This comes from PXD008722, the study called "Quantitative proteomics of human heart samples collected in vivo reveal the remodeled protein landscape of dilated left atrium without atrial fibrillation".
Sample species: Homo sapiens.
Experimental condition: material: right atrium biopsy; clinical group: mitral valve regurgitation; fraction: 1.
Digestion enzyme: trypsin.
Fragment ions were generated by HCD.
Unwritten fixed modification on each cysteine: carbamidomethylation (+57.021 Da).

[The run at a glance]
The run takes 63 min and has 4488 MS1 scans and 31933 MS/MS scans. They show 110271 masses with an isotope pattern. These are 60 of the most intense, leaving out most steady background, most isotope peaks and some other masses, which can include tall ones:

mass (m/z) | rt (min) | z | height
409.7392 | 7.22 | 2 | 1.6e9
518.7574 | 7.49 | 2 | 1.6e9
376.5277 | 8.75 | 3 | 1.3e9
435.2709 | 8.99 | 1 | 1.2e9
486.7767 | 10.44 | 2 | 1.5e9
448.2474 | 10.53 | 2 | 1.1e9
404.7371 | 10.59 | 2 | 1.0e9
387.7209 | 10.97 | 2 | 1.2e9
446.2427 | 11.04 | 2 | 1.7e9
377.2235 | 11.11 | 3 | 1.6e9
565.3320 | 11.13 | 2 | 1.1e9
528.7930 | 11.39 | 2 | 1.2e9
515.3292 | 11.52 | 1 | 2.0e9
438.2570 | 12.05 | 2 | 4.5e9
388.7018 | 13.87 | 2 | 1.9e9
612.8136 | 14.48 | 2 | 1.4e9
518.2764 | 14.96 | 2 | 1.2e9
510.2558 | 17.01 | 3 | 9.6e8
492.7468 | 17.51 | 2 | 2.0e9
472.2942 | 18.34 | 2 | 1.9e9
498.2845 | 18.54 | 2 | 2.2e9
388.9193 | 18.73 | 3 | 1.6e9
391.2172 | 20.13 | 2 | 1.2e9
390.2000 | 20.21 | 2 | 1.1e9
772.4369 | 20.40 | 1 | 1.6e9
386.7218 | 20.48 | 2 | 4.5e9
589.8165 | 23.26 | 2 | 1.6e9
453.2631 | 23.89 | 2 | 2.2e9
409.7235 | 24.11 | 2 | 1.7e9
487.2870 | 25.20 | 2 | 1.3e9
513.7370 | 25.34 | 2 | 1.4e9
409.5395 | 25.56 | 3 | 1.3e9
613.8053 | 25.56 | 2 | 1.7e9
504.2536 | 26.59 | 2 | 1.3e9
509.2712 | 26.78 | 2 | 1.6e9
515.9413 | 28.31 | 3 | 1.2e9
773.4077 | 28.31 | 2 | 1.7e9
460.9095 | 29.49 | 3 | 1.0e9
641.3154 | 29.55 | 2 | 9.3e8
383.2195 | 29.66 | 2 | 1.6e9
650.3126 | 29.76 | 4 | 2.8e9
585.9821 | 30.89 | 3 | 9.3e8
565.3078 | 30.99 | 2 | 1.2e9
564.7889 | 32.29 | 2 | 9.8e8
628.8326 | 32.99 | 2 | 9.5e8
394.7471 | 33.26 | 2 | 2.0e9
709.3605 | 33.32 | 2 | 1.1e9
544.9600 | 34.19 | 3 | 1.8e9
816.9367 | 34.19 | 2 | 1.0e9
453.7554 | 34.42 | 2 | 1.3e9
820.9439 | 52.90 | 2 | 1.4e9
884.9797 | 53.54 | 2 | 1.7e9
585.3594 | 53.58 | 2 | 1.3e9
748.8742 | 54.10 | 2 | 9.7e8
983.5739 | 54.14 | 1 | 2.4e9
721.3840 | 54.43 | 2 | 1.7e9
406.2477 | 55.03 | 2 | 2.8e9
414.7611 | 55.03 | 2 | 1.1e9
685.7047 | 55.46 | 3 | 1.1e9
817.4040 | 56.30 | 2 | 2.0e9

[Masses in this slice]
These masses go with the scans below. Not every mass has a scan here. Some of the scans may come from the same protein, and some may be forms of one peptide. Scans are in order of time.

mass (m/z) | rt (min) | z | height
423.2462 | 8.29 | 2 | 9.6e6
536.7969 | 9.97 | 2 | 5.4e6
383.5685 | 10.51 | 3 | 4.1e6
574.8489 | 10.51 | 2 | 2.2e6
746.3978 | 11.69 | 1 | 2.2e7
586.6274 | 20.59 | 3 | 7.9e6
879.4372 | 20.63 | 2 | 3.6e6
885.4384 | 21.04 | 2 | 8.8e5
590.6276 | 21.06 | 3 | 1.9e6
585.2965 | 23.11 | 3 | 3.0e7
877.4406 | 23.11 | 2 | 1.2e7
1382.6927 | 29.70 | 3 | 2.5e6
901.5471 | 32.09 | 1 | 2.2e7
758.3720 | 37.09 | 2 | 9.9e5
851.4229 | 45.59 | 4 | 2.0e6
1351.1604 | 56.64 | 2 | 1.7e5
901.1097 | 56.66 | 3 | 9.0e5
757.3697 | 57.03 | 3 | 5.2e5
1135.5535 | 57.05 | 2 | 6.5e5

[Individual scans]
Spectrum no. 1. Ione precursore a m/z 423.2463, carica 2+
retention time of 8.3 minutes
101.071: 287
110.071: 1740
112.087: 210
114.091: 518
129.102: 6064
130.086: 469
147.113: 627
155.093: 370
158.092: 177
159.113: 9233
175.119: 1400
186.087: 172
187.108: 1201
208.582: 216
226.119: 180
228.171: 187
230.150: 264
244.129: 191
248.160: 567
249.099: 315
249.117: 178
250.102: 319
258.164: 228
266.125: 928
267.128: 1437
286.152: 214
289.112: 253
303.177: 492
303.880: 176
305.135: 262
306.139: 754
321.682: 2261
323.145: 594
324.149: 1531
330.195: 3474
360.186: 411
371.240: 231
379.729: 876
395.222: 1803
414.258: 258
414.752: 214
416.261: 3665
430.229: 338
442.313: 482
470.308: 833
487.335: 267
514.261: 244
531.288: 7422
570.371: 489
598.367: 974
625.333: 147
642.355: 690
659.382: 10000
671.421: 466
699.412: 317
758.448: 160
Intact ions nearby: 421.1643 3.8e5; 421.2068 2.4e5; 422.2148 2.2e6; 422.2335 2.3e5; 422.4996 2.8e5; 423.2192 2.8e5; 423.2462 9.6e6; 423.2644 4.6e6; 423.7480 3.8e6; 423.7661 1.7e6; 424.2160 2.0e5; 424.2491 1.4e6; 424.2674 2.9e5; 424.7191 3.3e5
Peak annotations:
175.119,y1 +R
303.177,y2 +Q
416.261,y3 +L
531.288,y4 +D
659.382,y5 +K
330.195,y5 2+
758.448,y6 +V
379.729,y6 2+
187.108,b2 +SV
430.229,b4 +KD
158.092,y1-NH3
286.152,y2-NH3
514.261,y4-NH3
642.355,y5-NH3
321.682,y5-NH3 2+
159.113,a2
228.171,internal VK
244.129,internal KD
101.071,Imm-Q
112.087,Imm-R-NH3
Putative peptide: SVKDLQR
Match probability: 0.99
Close rivals: nothing close
Source protein: SPATS2-like protein (SPATS2L, Q9NUQ6) (or a close relative)
Probably mixed in: RLTVQTK/2 at m/z 423.26, with y1 147.113, y2 248.160, b3 371.240, b4 470.308, b5 598.367, b6 699.412

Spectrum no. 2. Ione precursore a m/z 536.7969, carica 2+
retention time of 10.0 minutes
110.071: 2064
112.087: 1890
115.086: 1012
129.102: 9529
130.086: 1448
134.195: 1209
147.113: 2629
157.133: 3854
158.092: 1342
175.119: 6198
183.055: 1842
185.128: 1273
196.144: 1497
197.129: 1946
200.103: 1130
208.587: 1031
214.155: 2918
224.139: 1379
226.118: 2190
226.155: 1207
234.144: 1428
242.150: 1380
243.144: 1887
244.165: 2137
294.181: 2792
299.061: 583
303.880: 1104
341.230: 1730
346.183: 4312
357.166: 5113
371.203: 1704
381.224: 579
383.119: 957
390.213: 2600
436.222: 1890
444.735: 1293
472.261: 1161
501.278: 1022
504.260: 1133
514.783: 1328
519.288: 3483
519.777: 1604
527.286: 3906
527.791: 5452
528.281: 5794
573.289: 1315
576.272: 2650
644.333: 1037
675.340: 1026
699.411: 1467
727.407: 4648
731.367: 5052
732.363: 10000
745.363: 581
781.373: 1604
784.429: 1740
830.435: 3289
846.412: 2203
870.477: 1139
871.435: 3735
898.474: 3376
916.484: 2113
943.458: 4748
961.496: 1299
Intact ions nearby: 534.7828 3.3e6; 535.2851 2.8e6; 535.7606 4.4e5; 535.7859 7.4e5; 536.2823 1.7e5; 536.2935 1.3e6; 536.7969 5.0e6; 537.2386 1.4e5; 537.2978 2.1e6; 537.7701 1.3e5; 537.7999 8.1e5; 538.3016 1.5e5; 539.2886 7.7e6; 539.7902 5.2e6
Peak annotations:
175.119,y1 +R
346.183,y3 +GN
576.272,y5 +TE
675.340,y6 +V
732.363,y7 +G
444.735,y8 2+ +R
501.278,y9 2+ +L
185.128,b2 +AL
341.230,b3 +R
727.407,b7
784.429,b8 +G
898.474,b9 +N
158.092,y1-NH3
871.435,y8-NH3
436.222,y8-NH3 2+
381.224,b4-NH3
157.133,a2
699.411,a7
870.477,a9
527.791,p-H2O 2+
528.281,p-NH3 2+
112.087,Imm-R-NH3
Putative peptide: ALRGVTEGNR
Match probability: 0.99
Close rivals: nothing close
Source protein: SPATS2-like protein (SPATS2L, Q9NUQ6)

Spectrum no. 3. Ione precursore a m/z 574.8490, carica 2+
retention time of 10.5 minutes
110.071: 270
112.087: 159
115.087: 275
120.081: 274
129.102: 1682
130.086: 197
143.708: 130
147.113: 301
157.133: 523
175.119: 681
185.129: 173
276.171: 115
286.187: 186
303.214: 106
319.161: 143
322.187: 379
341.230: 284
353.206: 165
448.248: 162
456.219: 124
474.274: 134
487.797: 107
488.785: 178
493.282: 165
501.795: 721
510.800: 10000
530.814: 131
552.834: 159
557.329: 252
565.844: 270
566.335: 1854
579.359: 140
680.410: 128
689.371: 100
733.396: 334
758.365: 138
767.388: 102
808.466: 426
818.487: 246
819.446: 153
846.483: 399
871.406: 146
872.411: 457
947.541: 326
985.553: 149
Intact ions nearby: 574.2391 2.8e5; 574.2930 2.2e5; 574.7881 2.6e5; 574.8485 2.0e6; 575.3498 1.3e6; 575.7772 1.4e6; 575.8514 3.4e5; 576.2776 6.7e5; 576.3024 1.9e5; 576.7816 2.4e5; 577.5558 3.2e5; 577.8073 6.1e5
Peak annotations:
147.113,y1 +K
303.214,y2 +R
579.359,y4 +YI
680.410,y5 +T
808.466,y6 +Q
185.129,b2 +AL
341.230,b3 +R
733.396,b6 +QTY
846.483,b7 +I
501.795,b8 2+ +R
129.102,y1-H2O
130.086,y1-NH3
286.187,y2-NH3
947.541,y7-NH3
474.274,y7-NH3 2+
530.814,y8-NH3 2+
985.553,b8-NH3
493.282,b8-NH3 2+
157.133,a2
818.487,a7
565.844,p-H2O 2+
566.335,p-NH3 2+
112.087,Imm-R-NH3
Putative peptide: ALRQTYIRK
Match probability: 0.99
Close rivals: nothing close
Source protein: Myosin-binding protein H-like (MYBPHL, A2RUH7)

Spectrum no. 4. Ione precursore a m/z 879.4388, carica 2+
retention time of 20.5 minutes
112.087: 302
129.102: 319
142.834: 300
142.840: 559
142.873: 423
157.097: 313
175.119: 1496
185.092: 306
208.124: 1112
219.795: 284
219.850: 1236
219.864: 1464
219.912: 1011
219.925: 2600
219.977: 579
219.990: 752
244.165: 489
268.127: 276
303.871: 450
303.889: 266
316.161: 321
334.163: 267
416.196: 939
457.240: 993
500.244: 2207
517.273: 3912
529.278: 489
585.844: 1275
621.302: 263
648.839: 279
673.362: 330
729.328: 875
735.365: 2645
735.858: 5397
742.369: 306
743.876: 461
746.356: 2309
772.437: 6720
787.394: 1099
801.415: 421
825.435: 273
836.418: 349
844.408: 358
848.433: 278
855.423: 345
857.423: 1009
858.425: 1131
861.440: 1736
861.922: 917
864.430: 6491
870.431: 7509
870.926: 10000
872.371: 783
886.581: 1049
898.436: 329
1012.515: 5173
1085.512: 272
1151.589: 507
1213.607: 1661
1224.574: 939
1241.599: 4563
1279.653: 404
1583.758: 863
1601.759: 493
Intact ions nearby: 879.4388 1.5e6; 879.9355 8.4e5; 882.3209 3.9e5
Peak annotations:
175.119,y1 +R
517.273,y5
673.362,y7 +GV
801.415,y8 +Q
1012.515,y10 +PN
648.839,y12 2+ +QR
743.876,y13 2+ +W(kyn)
787.394,y14 2+ +S
185.092,b2 +SP
746.356,b6
1085.512,b9 +PNQ
1241.599,b11 +GV
621.302,b11 2+
1583.758,b15
316.161,y3-NH3
500.244,y5-NH3
898.436,y9-NH3
1151.589,y11-NH3
1279.653,y12-NH3
735.365,y13-NH3 2+
729.328,b6-NH3
1224.574,b11-NH3
157.097,a2
1213.607,a11
870.431,p-H2O 2+
870.926,p-NH3 2+
112.087,Imm-R-NH3
Putative peptide: SPSW(kyn)QRPNQGVPSTGR
Match probability: 0.90
Close rivals: nothing close
Source protein: Isoform 6 of PDZ and LIM domain protein 5 (PDLIM5, Q96HC4-6) (or a close relative)

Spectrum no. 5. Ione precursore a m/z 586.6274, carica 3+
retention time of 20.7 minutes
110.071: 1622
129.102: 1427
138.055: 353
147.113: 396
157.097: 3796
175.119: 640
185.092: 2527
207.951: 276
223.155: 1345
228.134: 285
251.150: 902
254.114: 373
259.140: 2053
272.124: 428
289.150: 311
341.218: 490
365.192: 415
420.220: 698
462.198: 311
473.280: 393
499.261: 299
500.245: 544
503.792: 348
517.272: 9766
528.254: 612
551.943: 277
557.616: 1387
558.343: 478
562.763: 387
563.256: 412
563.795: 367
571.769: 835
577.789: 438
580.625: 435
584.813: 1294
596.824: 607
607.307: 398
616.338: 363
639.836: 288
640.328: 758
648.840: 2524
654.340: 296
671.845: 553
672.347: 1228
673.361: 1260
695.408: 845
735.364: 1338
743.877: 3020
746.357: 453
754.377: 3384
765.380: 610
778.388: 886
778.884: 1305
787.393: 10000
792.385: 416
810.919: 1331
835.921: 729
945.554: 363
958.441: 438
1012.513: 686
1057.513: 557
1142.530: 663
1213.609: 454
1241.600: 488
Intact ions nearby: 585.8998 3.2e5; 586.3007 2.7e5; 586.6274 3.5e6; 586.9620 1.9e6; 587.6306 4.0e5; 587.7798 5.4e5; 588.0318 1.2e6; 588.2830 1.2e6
The same neutral mass as scan 4, at another charge and at about the same time. The peaks in common include that scan's b11, y1, y5, y7, y10, y12 2+, y13 2+ and y14 2+.
Peak annotations:
175.119,y1 +R
420.220,y4 +STG
517.272,y5 +P
259.140,y5 2+
616.338,y6 +V
673.361,y7 +G
1012.513,y10 +PNQ
584.813,y11 2+ +R
648.840,y12 2+ +Q
743.877,y13 2+ +W(kyn)
787.393,y14 2+ +S
835.921,y15 2+ +P
557.616,y15 3+
185.092,b2 +SP
272.124,b3 +S
462.198,b4 +W(kyn)
746.357,b6 +QR
1142.530,b10
571.769,b10 2+
1241.600,b11 +V
792.385,b15 2+
499.261,y5-H2O
500.245,y5-NH3
639.836,y12-H2O 2+
640.328,y12-NH3 2+
735.364,y13-NH3 2+
778.388,y14-H2O 2+
778.884,y14-NH3 2+
254.114,b3-H2O
562.763,b10-H2O 2+
563.256,b10-NH3 2+
157.097,a2
1213.609,a11
580.625,p-H2O 3+
Putative peptide: SPSW(kyn)QRPNQGVPSTGR
Match probability: 0.90
Close rivals: nothing close
Source protein: Isoform 6 of PDZ and LIM domain protein 5 (PDLIM5, Q96HC4-6) (or a close relative)

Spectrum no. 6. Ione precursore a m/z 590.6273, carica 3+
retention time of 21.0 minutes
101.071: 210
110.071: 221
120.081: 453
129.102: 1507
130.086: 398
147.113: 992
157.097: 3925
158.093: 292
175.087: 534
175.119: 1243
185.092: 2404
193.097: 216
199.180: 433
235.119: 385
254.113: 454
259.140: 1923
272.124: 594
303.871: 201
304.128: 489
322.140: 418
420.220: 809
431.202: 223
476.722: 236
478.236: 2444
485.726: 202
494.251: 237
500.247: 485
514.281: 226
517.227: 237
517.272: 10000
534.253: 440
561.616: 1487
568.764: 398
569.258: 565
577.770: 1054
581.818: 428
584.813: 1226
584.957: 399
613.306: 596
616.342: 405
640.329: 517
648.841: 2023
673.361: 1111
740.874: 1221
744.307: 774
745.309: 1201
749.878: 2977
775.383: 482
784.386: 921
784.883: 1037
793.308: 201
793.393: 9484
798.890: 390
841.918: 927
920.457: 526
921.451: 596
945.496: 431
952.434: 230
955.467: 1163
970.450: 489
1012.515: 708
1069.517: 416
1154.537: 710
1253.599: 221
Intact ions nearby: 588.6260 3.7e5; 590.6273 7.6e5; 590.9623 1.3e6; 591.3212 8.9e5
Relative to scan 4, this peptide measures about 12.00 Da heavier. Recurring here: scan 4's b2, y1, y5, y7, y10 and y12 2+. Shifted by that mass, divided by the ion's charge: scan 4's b11 to 1253.599, y13 2+ to 749.878, y14 2+ to 793.393.
Peak annotations:
175.119,y1 +R
420.220,y4 +STG
517.272,y5 +P
259.140,y5 2+
616.342,y6 +V
673.361,y7 +G
1012.515,y10 +PNQ
584.813,y11 2+ +R
648.841,y12 2+ +Q
749.878,y13 2+ +W(ox)
793.393,y14 2+ +S
841.918,y15 2+ +P
561.616,y15 3+
185.092,b2 +SP
272.124,b3 +S
1154.537,b10
577.770,b10 2+
1253.599,b11 +V
158.093,y1-NH3
500.247,y5-NH3
784.386,y8-NH3
640.329,y12-NH3 2+
740.874,y13-H2O 2+
784.883,y14-NH3 2+
254.113,b3-H2O
952.434,b8-NH3
568.764,b10-H2O 2+
569.258,b10-NH3 2+
157.097,a2
584.957,p-NH3 3+
101.071,Imm-Q
Putative peptide: SPSW(ox)QRPNQGVPSTGR
Match probability: 0.90
Close rivals: nothing close
Source protein: Isoform 6 of PDZ and LIM domain protein 5 (PDLIM5, Q96HC4-6) (or a close relative)

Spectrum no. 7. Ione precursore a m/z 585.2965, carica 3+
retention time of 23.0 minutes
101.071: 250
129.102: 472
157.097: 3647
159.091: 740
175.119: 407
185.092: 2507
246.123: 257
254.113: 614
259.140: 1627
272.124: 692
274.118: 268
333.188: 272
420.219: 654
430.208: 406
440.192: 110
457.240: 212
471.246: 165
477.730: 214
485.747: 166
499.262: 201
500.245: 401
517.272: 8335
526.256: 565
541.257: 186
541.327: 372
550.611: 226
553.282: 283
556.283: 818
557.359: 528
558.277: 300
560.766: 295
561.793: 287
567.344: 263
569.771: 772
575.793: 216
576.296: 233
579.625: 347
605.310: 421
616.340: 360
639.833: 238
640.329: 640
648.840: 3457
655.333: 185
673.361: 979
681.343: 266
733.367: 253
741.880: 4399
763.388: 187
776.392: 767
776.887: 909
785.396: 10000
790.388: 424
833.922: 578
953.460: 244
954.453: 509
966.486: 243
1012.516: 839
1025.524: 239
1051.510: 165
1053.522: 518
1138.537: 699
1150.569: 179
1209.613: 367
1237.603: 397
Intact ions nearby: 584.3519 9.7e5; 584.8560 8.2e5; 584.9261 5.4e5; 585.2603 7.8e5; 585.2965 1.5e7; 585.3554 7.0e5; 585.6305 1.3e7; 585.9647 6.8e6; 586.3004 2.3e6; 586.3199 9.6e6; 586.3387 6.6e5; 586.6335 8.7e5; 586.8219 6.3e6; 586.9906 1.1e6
Relative to scan 5, the neutral mass is about 3.99 Da lighter. The peaks in common include that scan's y1, y4, y5, y5 2+, y6, y7, y10 and y12 2+. Moved by the same mass, divided by the ion's charge: scan 5's b10 to 1138.537, b10 2+ to 569.771, b11 to 1237.603, b15 2+ to 790.388, y13 2+ to 741.880.
Peak annotations:
175.119,y1 +R
333.188,y3 +TG
420.219,y4 +S
517.272,y5 +P
259.140,y5 2+
616.340,y6 +V
673.361,y7 +G
1012.516,y10 +PNQ
648.840,y12 2+ +QR
741.880,y13 2+ +W
785.396,y14 2+ +S
833.922,y15 2+ +P
556.283,y15 3+
185.092,b2 +SP
272.124,b3 +S
953.460,b8
541.257,b9 2+ +Q
1138.537,b10 +G
569.771,b10 2+
1237.603,b11 +V
790.388,b15 2+
499.262,y5-H2O
500.245,y5-NH3
576.296,y11-NH3 2+
639.833,y12-H2O 2+
640.329,y12-NH3 2+
733.367,y13-NH3 2+
776.392,y14-H2O 2+
776.887,y14-NH3 2+
254.113,b3-H2O
440.192,b4-H2O
560.766,b10-H2O 2+
157.097,a2
1209.613,a11
579.625,p-NH3 3+
246.123,internal SW-CO
274.118,internal SW
471.246,internal WQR
558.277,internal SWQR
655.333,internal PSWQR
101.071,Imm-Q
159.091,Imm-W
Putative peptide: SPSWQRPNQGVPSTGR
Match probability: 0.99
Close rivals: nothing close
Source protein: Isoform 6 of PDZ and LIM domain protein 5 (PDLIM5, Q96HC4-6) (or a close relative)

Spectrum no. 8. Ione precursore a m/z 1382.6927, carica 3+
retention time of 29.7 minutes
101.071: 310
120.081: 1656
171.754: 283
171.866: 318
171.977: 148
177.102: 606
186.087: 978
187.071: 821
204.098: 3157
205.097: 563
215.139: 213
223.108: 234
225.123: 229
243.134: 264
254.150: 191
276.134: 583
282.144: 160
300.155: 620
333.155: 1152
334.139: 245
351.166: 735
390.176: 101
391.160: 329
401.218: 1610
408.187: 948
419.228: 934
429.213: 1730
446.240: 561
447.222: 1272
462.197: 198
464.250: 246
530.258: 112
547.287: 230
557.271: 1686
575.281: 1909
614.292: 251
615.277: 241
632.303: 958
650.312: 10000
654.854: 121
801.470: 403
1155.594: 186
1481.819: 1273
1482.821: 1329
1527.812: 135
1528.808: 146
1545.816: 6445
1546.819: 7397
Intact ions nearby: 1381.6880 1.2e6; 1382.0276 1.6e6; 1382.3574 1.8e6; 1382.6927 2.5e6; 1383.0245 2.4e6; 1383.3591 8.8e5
Peak annotations: none
Putative peptide: none found

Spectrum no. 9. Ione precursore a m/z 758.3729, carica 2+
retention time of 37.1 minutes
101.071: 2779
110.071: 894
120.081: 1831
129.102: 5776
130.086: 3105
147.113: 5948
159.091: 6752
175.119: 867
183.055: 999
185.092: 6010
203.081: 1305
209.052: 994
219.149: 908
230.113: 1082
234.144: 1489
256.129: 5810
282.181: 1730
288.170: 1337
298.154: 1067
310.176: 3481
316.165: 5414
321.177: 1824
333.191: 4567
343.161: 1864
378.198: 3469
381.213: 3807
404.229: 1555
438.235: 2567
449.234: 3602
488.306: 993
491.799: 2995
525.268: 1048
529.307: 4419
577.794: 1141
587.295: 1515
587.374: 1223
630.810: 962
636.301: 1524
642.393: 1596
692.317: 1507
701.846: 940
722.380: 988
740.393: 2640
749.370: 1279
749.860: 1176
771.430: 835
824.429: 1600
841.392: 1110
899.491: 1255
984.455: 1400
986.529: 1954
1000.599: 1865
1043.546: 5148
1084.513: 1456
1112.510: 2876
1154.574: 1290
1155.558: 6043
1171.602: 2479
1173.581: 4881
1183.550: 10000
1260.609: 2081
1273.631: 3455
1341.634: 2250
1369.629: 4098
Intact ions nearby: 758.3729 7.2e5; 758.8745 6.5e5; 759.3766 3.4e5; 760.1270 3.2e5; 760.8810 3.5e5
Peak annotations:
147.113,y1 +K
333.191,y2 +W
404.229,y3 +A
692.317,y5 +CQ
1173.581,y9
587.295,y9 2+
1260.609,y10 +S
630.810,y10 2+
701.846,y12 2+ +AA
185.092,b2 +(ac)-AA
256.129,b3 +A
343.161,b4 +S
824.429,b8
984.455,b9 +C
1112.510,b10 +Q
1183.550,b11 +A
1369.629,b12 +W
129.102,y1-H2O
130.086,y1-NH3
316.165,y2-NH3
1084.513,a10
1155.558,a11
1341.634,a12
749.370,p-H2O 2+
749.860,p-NH3 2+
230.113,internal AAS
101.071,Imm-Q
159.091,Imm-W
Putative peptide: (ac)-AAASPLRDCQAWK
Match probability: 0.99
Close rivals: nothing close
Source protein: Tetratricopeptide repeat protein 38 (TTC38, Q5R3I4)

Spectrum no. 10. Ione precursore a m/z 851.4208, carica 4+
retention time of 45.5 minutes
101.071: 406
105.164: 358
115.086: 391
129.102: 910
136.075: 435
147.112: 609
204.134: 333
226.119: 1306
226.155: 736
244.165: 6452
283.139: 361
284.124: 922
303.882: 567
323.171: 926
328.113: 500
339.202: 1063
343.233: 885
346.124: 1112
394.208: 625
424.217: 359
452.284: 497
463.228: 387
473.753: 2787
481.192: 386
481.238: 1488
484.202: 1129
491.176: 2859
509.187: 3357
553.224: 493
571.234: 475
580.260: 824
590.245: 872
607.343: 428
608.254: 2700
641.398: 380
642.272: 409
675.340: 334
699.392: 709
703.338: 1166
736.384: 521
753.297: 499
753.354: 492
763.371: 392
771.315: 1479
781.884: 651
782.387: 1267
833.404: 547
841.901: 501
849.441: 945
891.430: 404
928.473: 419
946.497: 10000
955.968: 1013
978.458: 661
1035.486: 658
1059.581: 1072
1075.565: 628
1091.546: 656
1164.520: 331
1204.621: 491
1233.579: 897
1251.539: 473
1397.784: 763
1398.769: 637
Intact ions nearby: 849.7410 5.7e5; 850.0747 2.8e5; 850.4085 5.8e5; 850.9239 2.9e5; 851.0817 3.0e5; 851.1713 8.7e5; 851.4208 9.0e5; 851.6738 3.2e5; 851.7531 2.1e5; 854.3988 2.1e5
Peak annotations:
147.112,y1 +K
244.165,y2 +P
849.441,y7
946.497,y8 +P
473.753,y8 2+
1059.581,y9 +L
1397.784,y12 +PQL
699.392,y12 2+
1075.565,y21 2+
571.234,b6
642.272,b7 +A
771.315,b8 +E
1164.520,b12
1251.539,b13 +S
129.102,y1-H2O
226.155,y2-H2O
553.224,b6-H2O
753.297,b8-H2O
226.119,internal PQ
283.139,internal PGQ
284.124,internal PAD
323.171,internal PPQ
339.202,internal PQL
394.208,internal PPQA
424.217,internal PTPQ
452.284,internal PQLL
481.238,internal PPQAS
484.202,internal PADAE
703.338,internal PPIEEH
101.071,Imm-Q
Putative peptide: EASPADAEPPQASPGQGAGSPTPQLLPPIEEHPK with an M+2 precursor
Match probability: 0.85
Close rivals: nothing close
Source protein: Myosin-binding protein H-like (MYBPHL, A2RUH7)

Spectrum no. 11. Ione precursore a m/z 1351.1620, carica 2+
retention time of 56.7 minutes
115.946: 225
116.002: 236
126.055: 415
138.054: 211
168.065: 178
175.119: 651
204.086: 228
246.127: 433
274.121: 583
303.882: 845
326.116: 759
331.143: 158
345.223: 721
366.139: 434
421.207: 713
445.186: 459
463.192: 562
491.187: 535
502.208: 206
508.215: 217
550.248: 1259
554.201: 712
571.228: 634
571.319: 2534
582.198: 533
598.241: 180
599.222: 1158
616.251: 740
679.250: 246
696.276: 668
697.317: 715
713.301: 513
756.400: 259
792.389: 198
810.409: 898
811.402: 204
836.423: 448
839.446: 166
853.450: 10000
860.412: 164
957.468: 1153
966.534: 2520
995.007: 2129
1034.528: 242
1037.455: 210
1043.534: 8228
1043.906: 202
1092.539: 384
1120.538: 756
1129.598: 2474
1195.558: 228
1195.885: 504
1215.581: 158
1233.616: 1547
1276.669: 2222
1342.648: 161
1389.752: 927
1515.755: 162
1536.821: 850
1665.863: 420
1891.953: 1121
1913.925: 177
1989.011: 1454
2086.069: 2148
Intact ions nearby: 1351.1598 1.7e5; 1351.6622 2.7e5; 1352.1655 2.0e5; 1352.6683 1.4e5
Peak annotations:
175.119,y1 +R
345.223,y3 +GI
571.319,y5 +PE
756.400,y7 +GQ
853.450,y8 +P
966.534,y9 +L
1129.598,y10 +Y
1276.669,y11 +F
1389.752,y12 +L
1536.821,y13 +F
1665.863,y14 +E
1891.953,y16 +PE
1989.011,y17 +P
995.007,y17 2+
2086.069,y18 +P
1043.534,y18 2+
274.121,b2 +CL
331.143,b3 +G
445.186,b4 +N
502.208,b5 +G
616.251,b6 +N
713.301,b7 +P
836.423,y8-NH3
1034.528,y18-H2O 2+
598.241,b6-H2O
599.222,b6-NH3
696.276,b7-NH3
246.127,a2
1342.648,p-NH3 2+
421.207,internal PPPE
550.248,internal PPPEE
697.317,internal PPPEEF
Putative peptide: CLGNGNPPPEEFLFYLPGQPEGIR
Match probability: 0.99
Close rivals: nothing close
Source protein: CD166 antigen (ALCAM, Q13740)

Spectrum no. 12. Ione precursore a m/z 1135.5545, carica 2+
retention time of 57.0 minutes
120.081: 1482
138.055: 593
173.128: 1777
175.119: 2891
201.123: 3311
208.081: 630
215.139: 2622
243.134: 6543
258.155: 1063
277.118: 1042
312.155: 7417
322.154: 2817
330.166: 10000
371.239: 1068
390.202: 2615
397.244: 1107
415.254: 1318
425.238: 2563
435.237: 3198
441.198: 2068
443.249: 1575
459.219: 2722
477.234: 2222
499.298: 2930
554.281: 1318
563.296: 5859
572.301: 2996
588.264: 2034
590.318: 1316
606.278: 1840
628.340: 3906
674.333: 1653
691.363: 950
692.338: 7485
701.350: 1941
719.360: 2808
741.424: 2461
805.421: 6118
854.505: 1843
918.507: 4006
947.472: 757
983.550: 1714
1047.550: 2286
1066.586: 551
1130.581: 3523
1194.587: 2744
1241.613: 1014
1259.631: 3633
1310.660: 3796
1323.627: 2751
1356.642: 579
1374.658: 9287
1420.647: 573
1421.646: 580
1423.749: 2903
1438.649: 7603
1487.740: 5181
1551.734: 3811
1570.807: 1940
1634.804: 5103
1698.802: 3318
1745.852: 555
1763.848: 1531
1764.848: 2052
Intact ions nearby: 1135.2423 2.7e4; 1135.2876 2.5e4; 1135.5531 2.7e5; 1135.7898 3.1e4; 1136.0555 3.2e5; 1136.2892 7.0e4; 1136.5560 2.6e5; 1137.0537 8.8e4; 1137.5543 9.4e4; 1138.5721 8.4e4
Peak annotations:
175.119,y1 +R
322.154,y2 +M(ox)
435.237,y3 +L
563.296,y4 +Q
692.338,y5 +E
805.421,y6 +L
918.507,y7 +L
1047.550,y8 +E
1194.587,y9 +M(ox)
1323.627,y10 +E
1438.649,y11 +D
1551.734,y12 +L
1698.802,y13 +F
243.134,b2 +IE
330.166,b3 +S
443.249,b4 +L
719.360,b6 +EF
947.472,b8 +LD
258.155,y2-CH4SO
371.239,y3-CH4SO
499.298,y4-CH4SO
628.340,y5-CH4SO
674.333,y5-H2O
741.424,y6-CH4SO
854.505,y7-CH4SO
983.550,y8-CH4SO
1130.581,y9-CH4SO
1259.631,y10-CH4SO
1374.658,y11-CH4SO
1420.647,y11-H2O
1487.740,y12-CH4SO
1634.804,y13-CH4SO
1763.848,y14-CH4SO
312.155,b3-H2O
425.238,b4-H2O
554.281,b5-H2O
701.350,b6-H2O
215.139,a2
415.254,a4
691.363,a6
173.128,internal SL-CO
201.123,internal SL
277.118,internal EF
390.202,internal LEF
477.234,internal SLEF
120.081,Imm-F
1421.646,y11-H2O isotope
1764.848,y14-CH4SO isotope
Putative peptide: IESLEFLDEM(ox)ELLEQLM(ox)R
Match probability: 0.99
Close rivals: nothing close
Source protein: Leucine carboxyl methyltransferase 1 (LCMT1, Q9UIC8)

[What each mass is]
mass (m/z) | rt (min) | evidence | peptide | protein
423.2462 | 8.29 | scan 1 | SVKDLQR | SPATS2L (or a close relative)
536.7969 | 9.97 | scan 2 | ALRGVTEGNR | SPATS2L
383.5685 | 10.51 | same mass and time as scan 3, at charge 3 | ALRQTYIRK | MYBPHL
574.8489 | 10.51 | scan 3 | ALRQTYIRK | MYBPHL
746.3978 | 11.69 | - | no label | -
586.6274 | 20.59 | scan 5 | SPSW(kyn)QRPNQGVPSTGR | PDLIM5 (or a close relative)
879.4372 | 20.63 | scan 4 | SPSW(kyn)QRPNQGVPSTGR | PDLIM5 (or a close relative)
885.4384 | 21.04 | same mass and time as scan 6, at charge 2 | SPSW(ox)QRPNQGVPSTGR | PDLIM5 (or a close relative)
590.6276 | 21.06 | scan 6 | SPSW(ox)QRPNQGVPSTGR | PDLIM5 (or a close relative)
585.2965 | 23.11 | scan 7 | SPSWQRPNQGVPSTGR | PDLIM5 (or a close relative)
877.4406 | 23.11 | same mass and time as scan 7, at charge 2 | SPSWQRPNQGVPSTGR | PDLIM5 (or a close relative)
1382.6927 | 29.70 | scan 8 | no label | -
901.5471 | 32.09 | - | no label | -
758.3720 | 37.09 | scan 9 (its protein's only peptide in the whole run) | (ac)-AAASPLRDCQAWK | TTC38 (rests on one peptide)
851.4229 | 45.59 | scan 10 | EASPADAEPPQASPGQGAGSPTPQLLPPIEEHPK with an M+2 precursor | MYBPHL
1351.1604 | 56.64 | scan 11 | CLGNGNPPPEEFLFYLPGQPEGIR | ALCAM
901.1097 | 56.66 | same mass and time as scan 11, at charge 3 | CLGNGNPPPEEFLFYLPGQPEGIR | ALCAM
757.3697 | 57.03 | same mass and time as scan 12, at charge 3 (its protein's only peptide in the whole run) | IESLEFLDEM(ox)ELLEQLM(ox)R | LCMT1 (rests on one peptide)
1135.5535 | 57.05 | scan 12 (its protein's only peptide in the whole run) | IESLEFLDEM(ox)ELLEQLM(ox)R | LCMT1 (rests on one peptide)

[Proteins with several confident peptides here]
- Scans 1 and 2: 2 peptides of SPATS2-like protein (SPATS2L, Q9NUQ6). These scans cover residues 143-152 and 224-230 of its 558 residues. 1 of the peptides could also come from a close relative.
- Scans 3 and 10: 2 peptides of Myosin-binding protein H-like (MYBPHL, A2RUH7). These scans cover residues 19-52 and 58-66 of its 354 residues.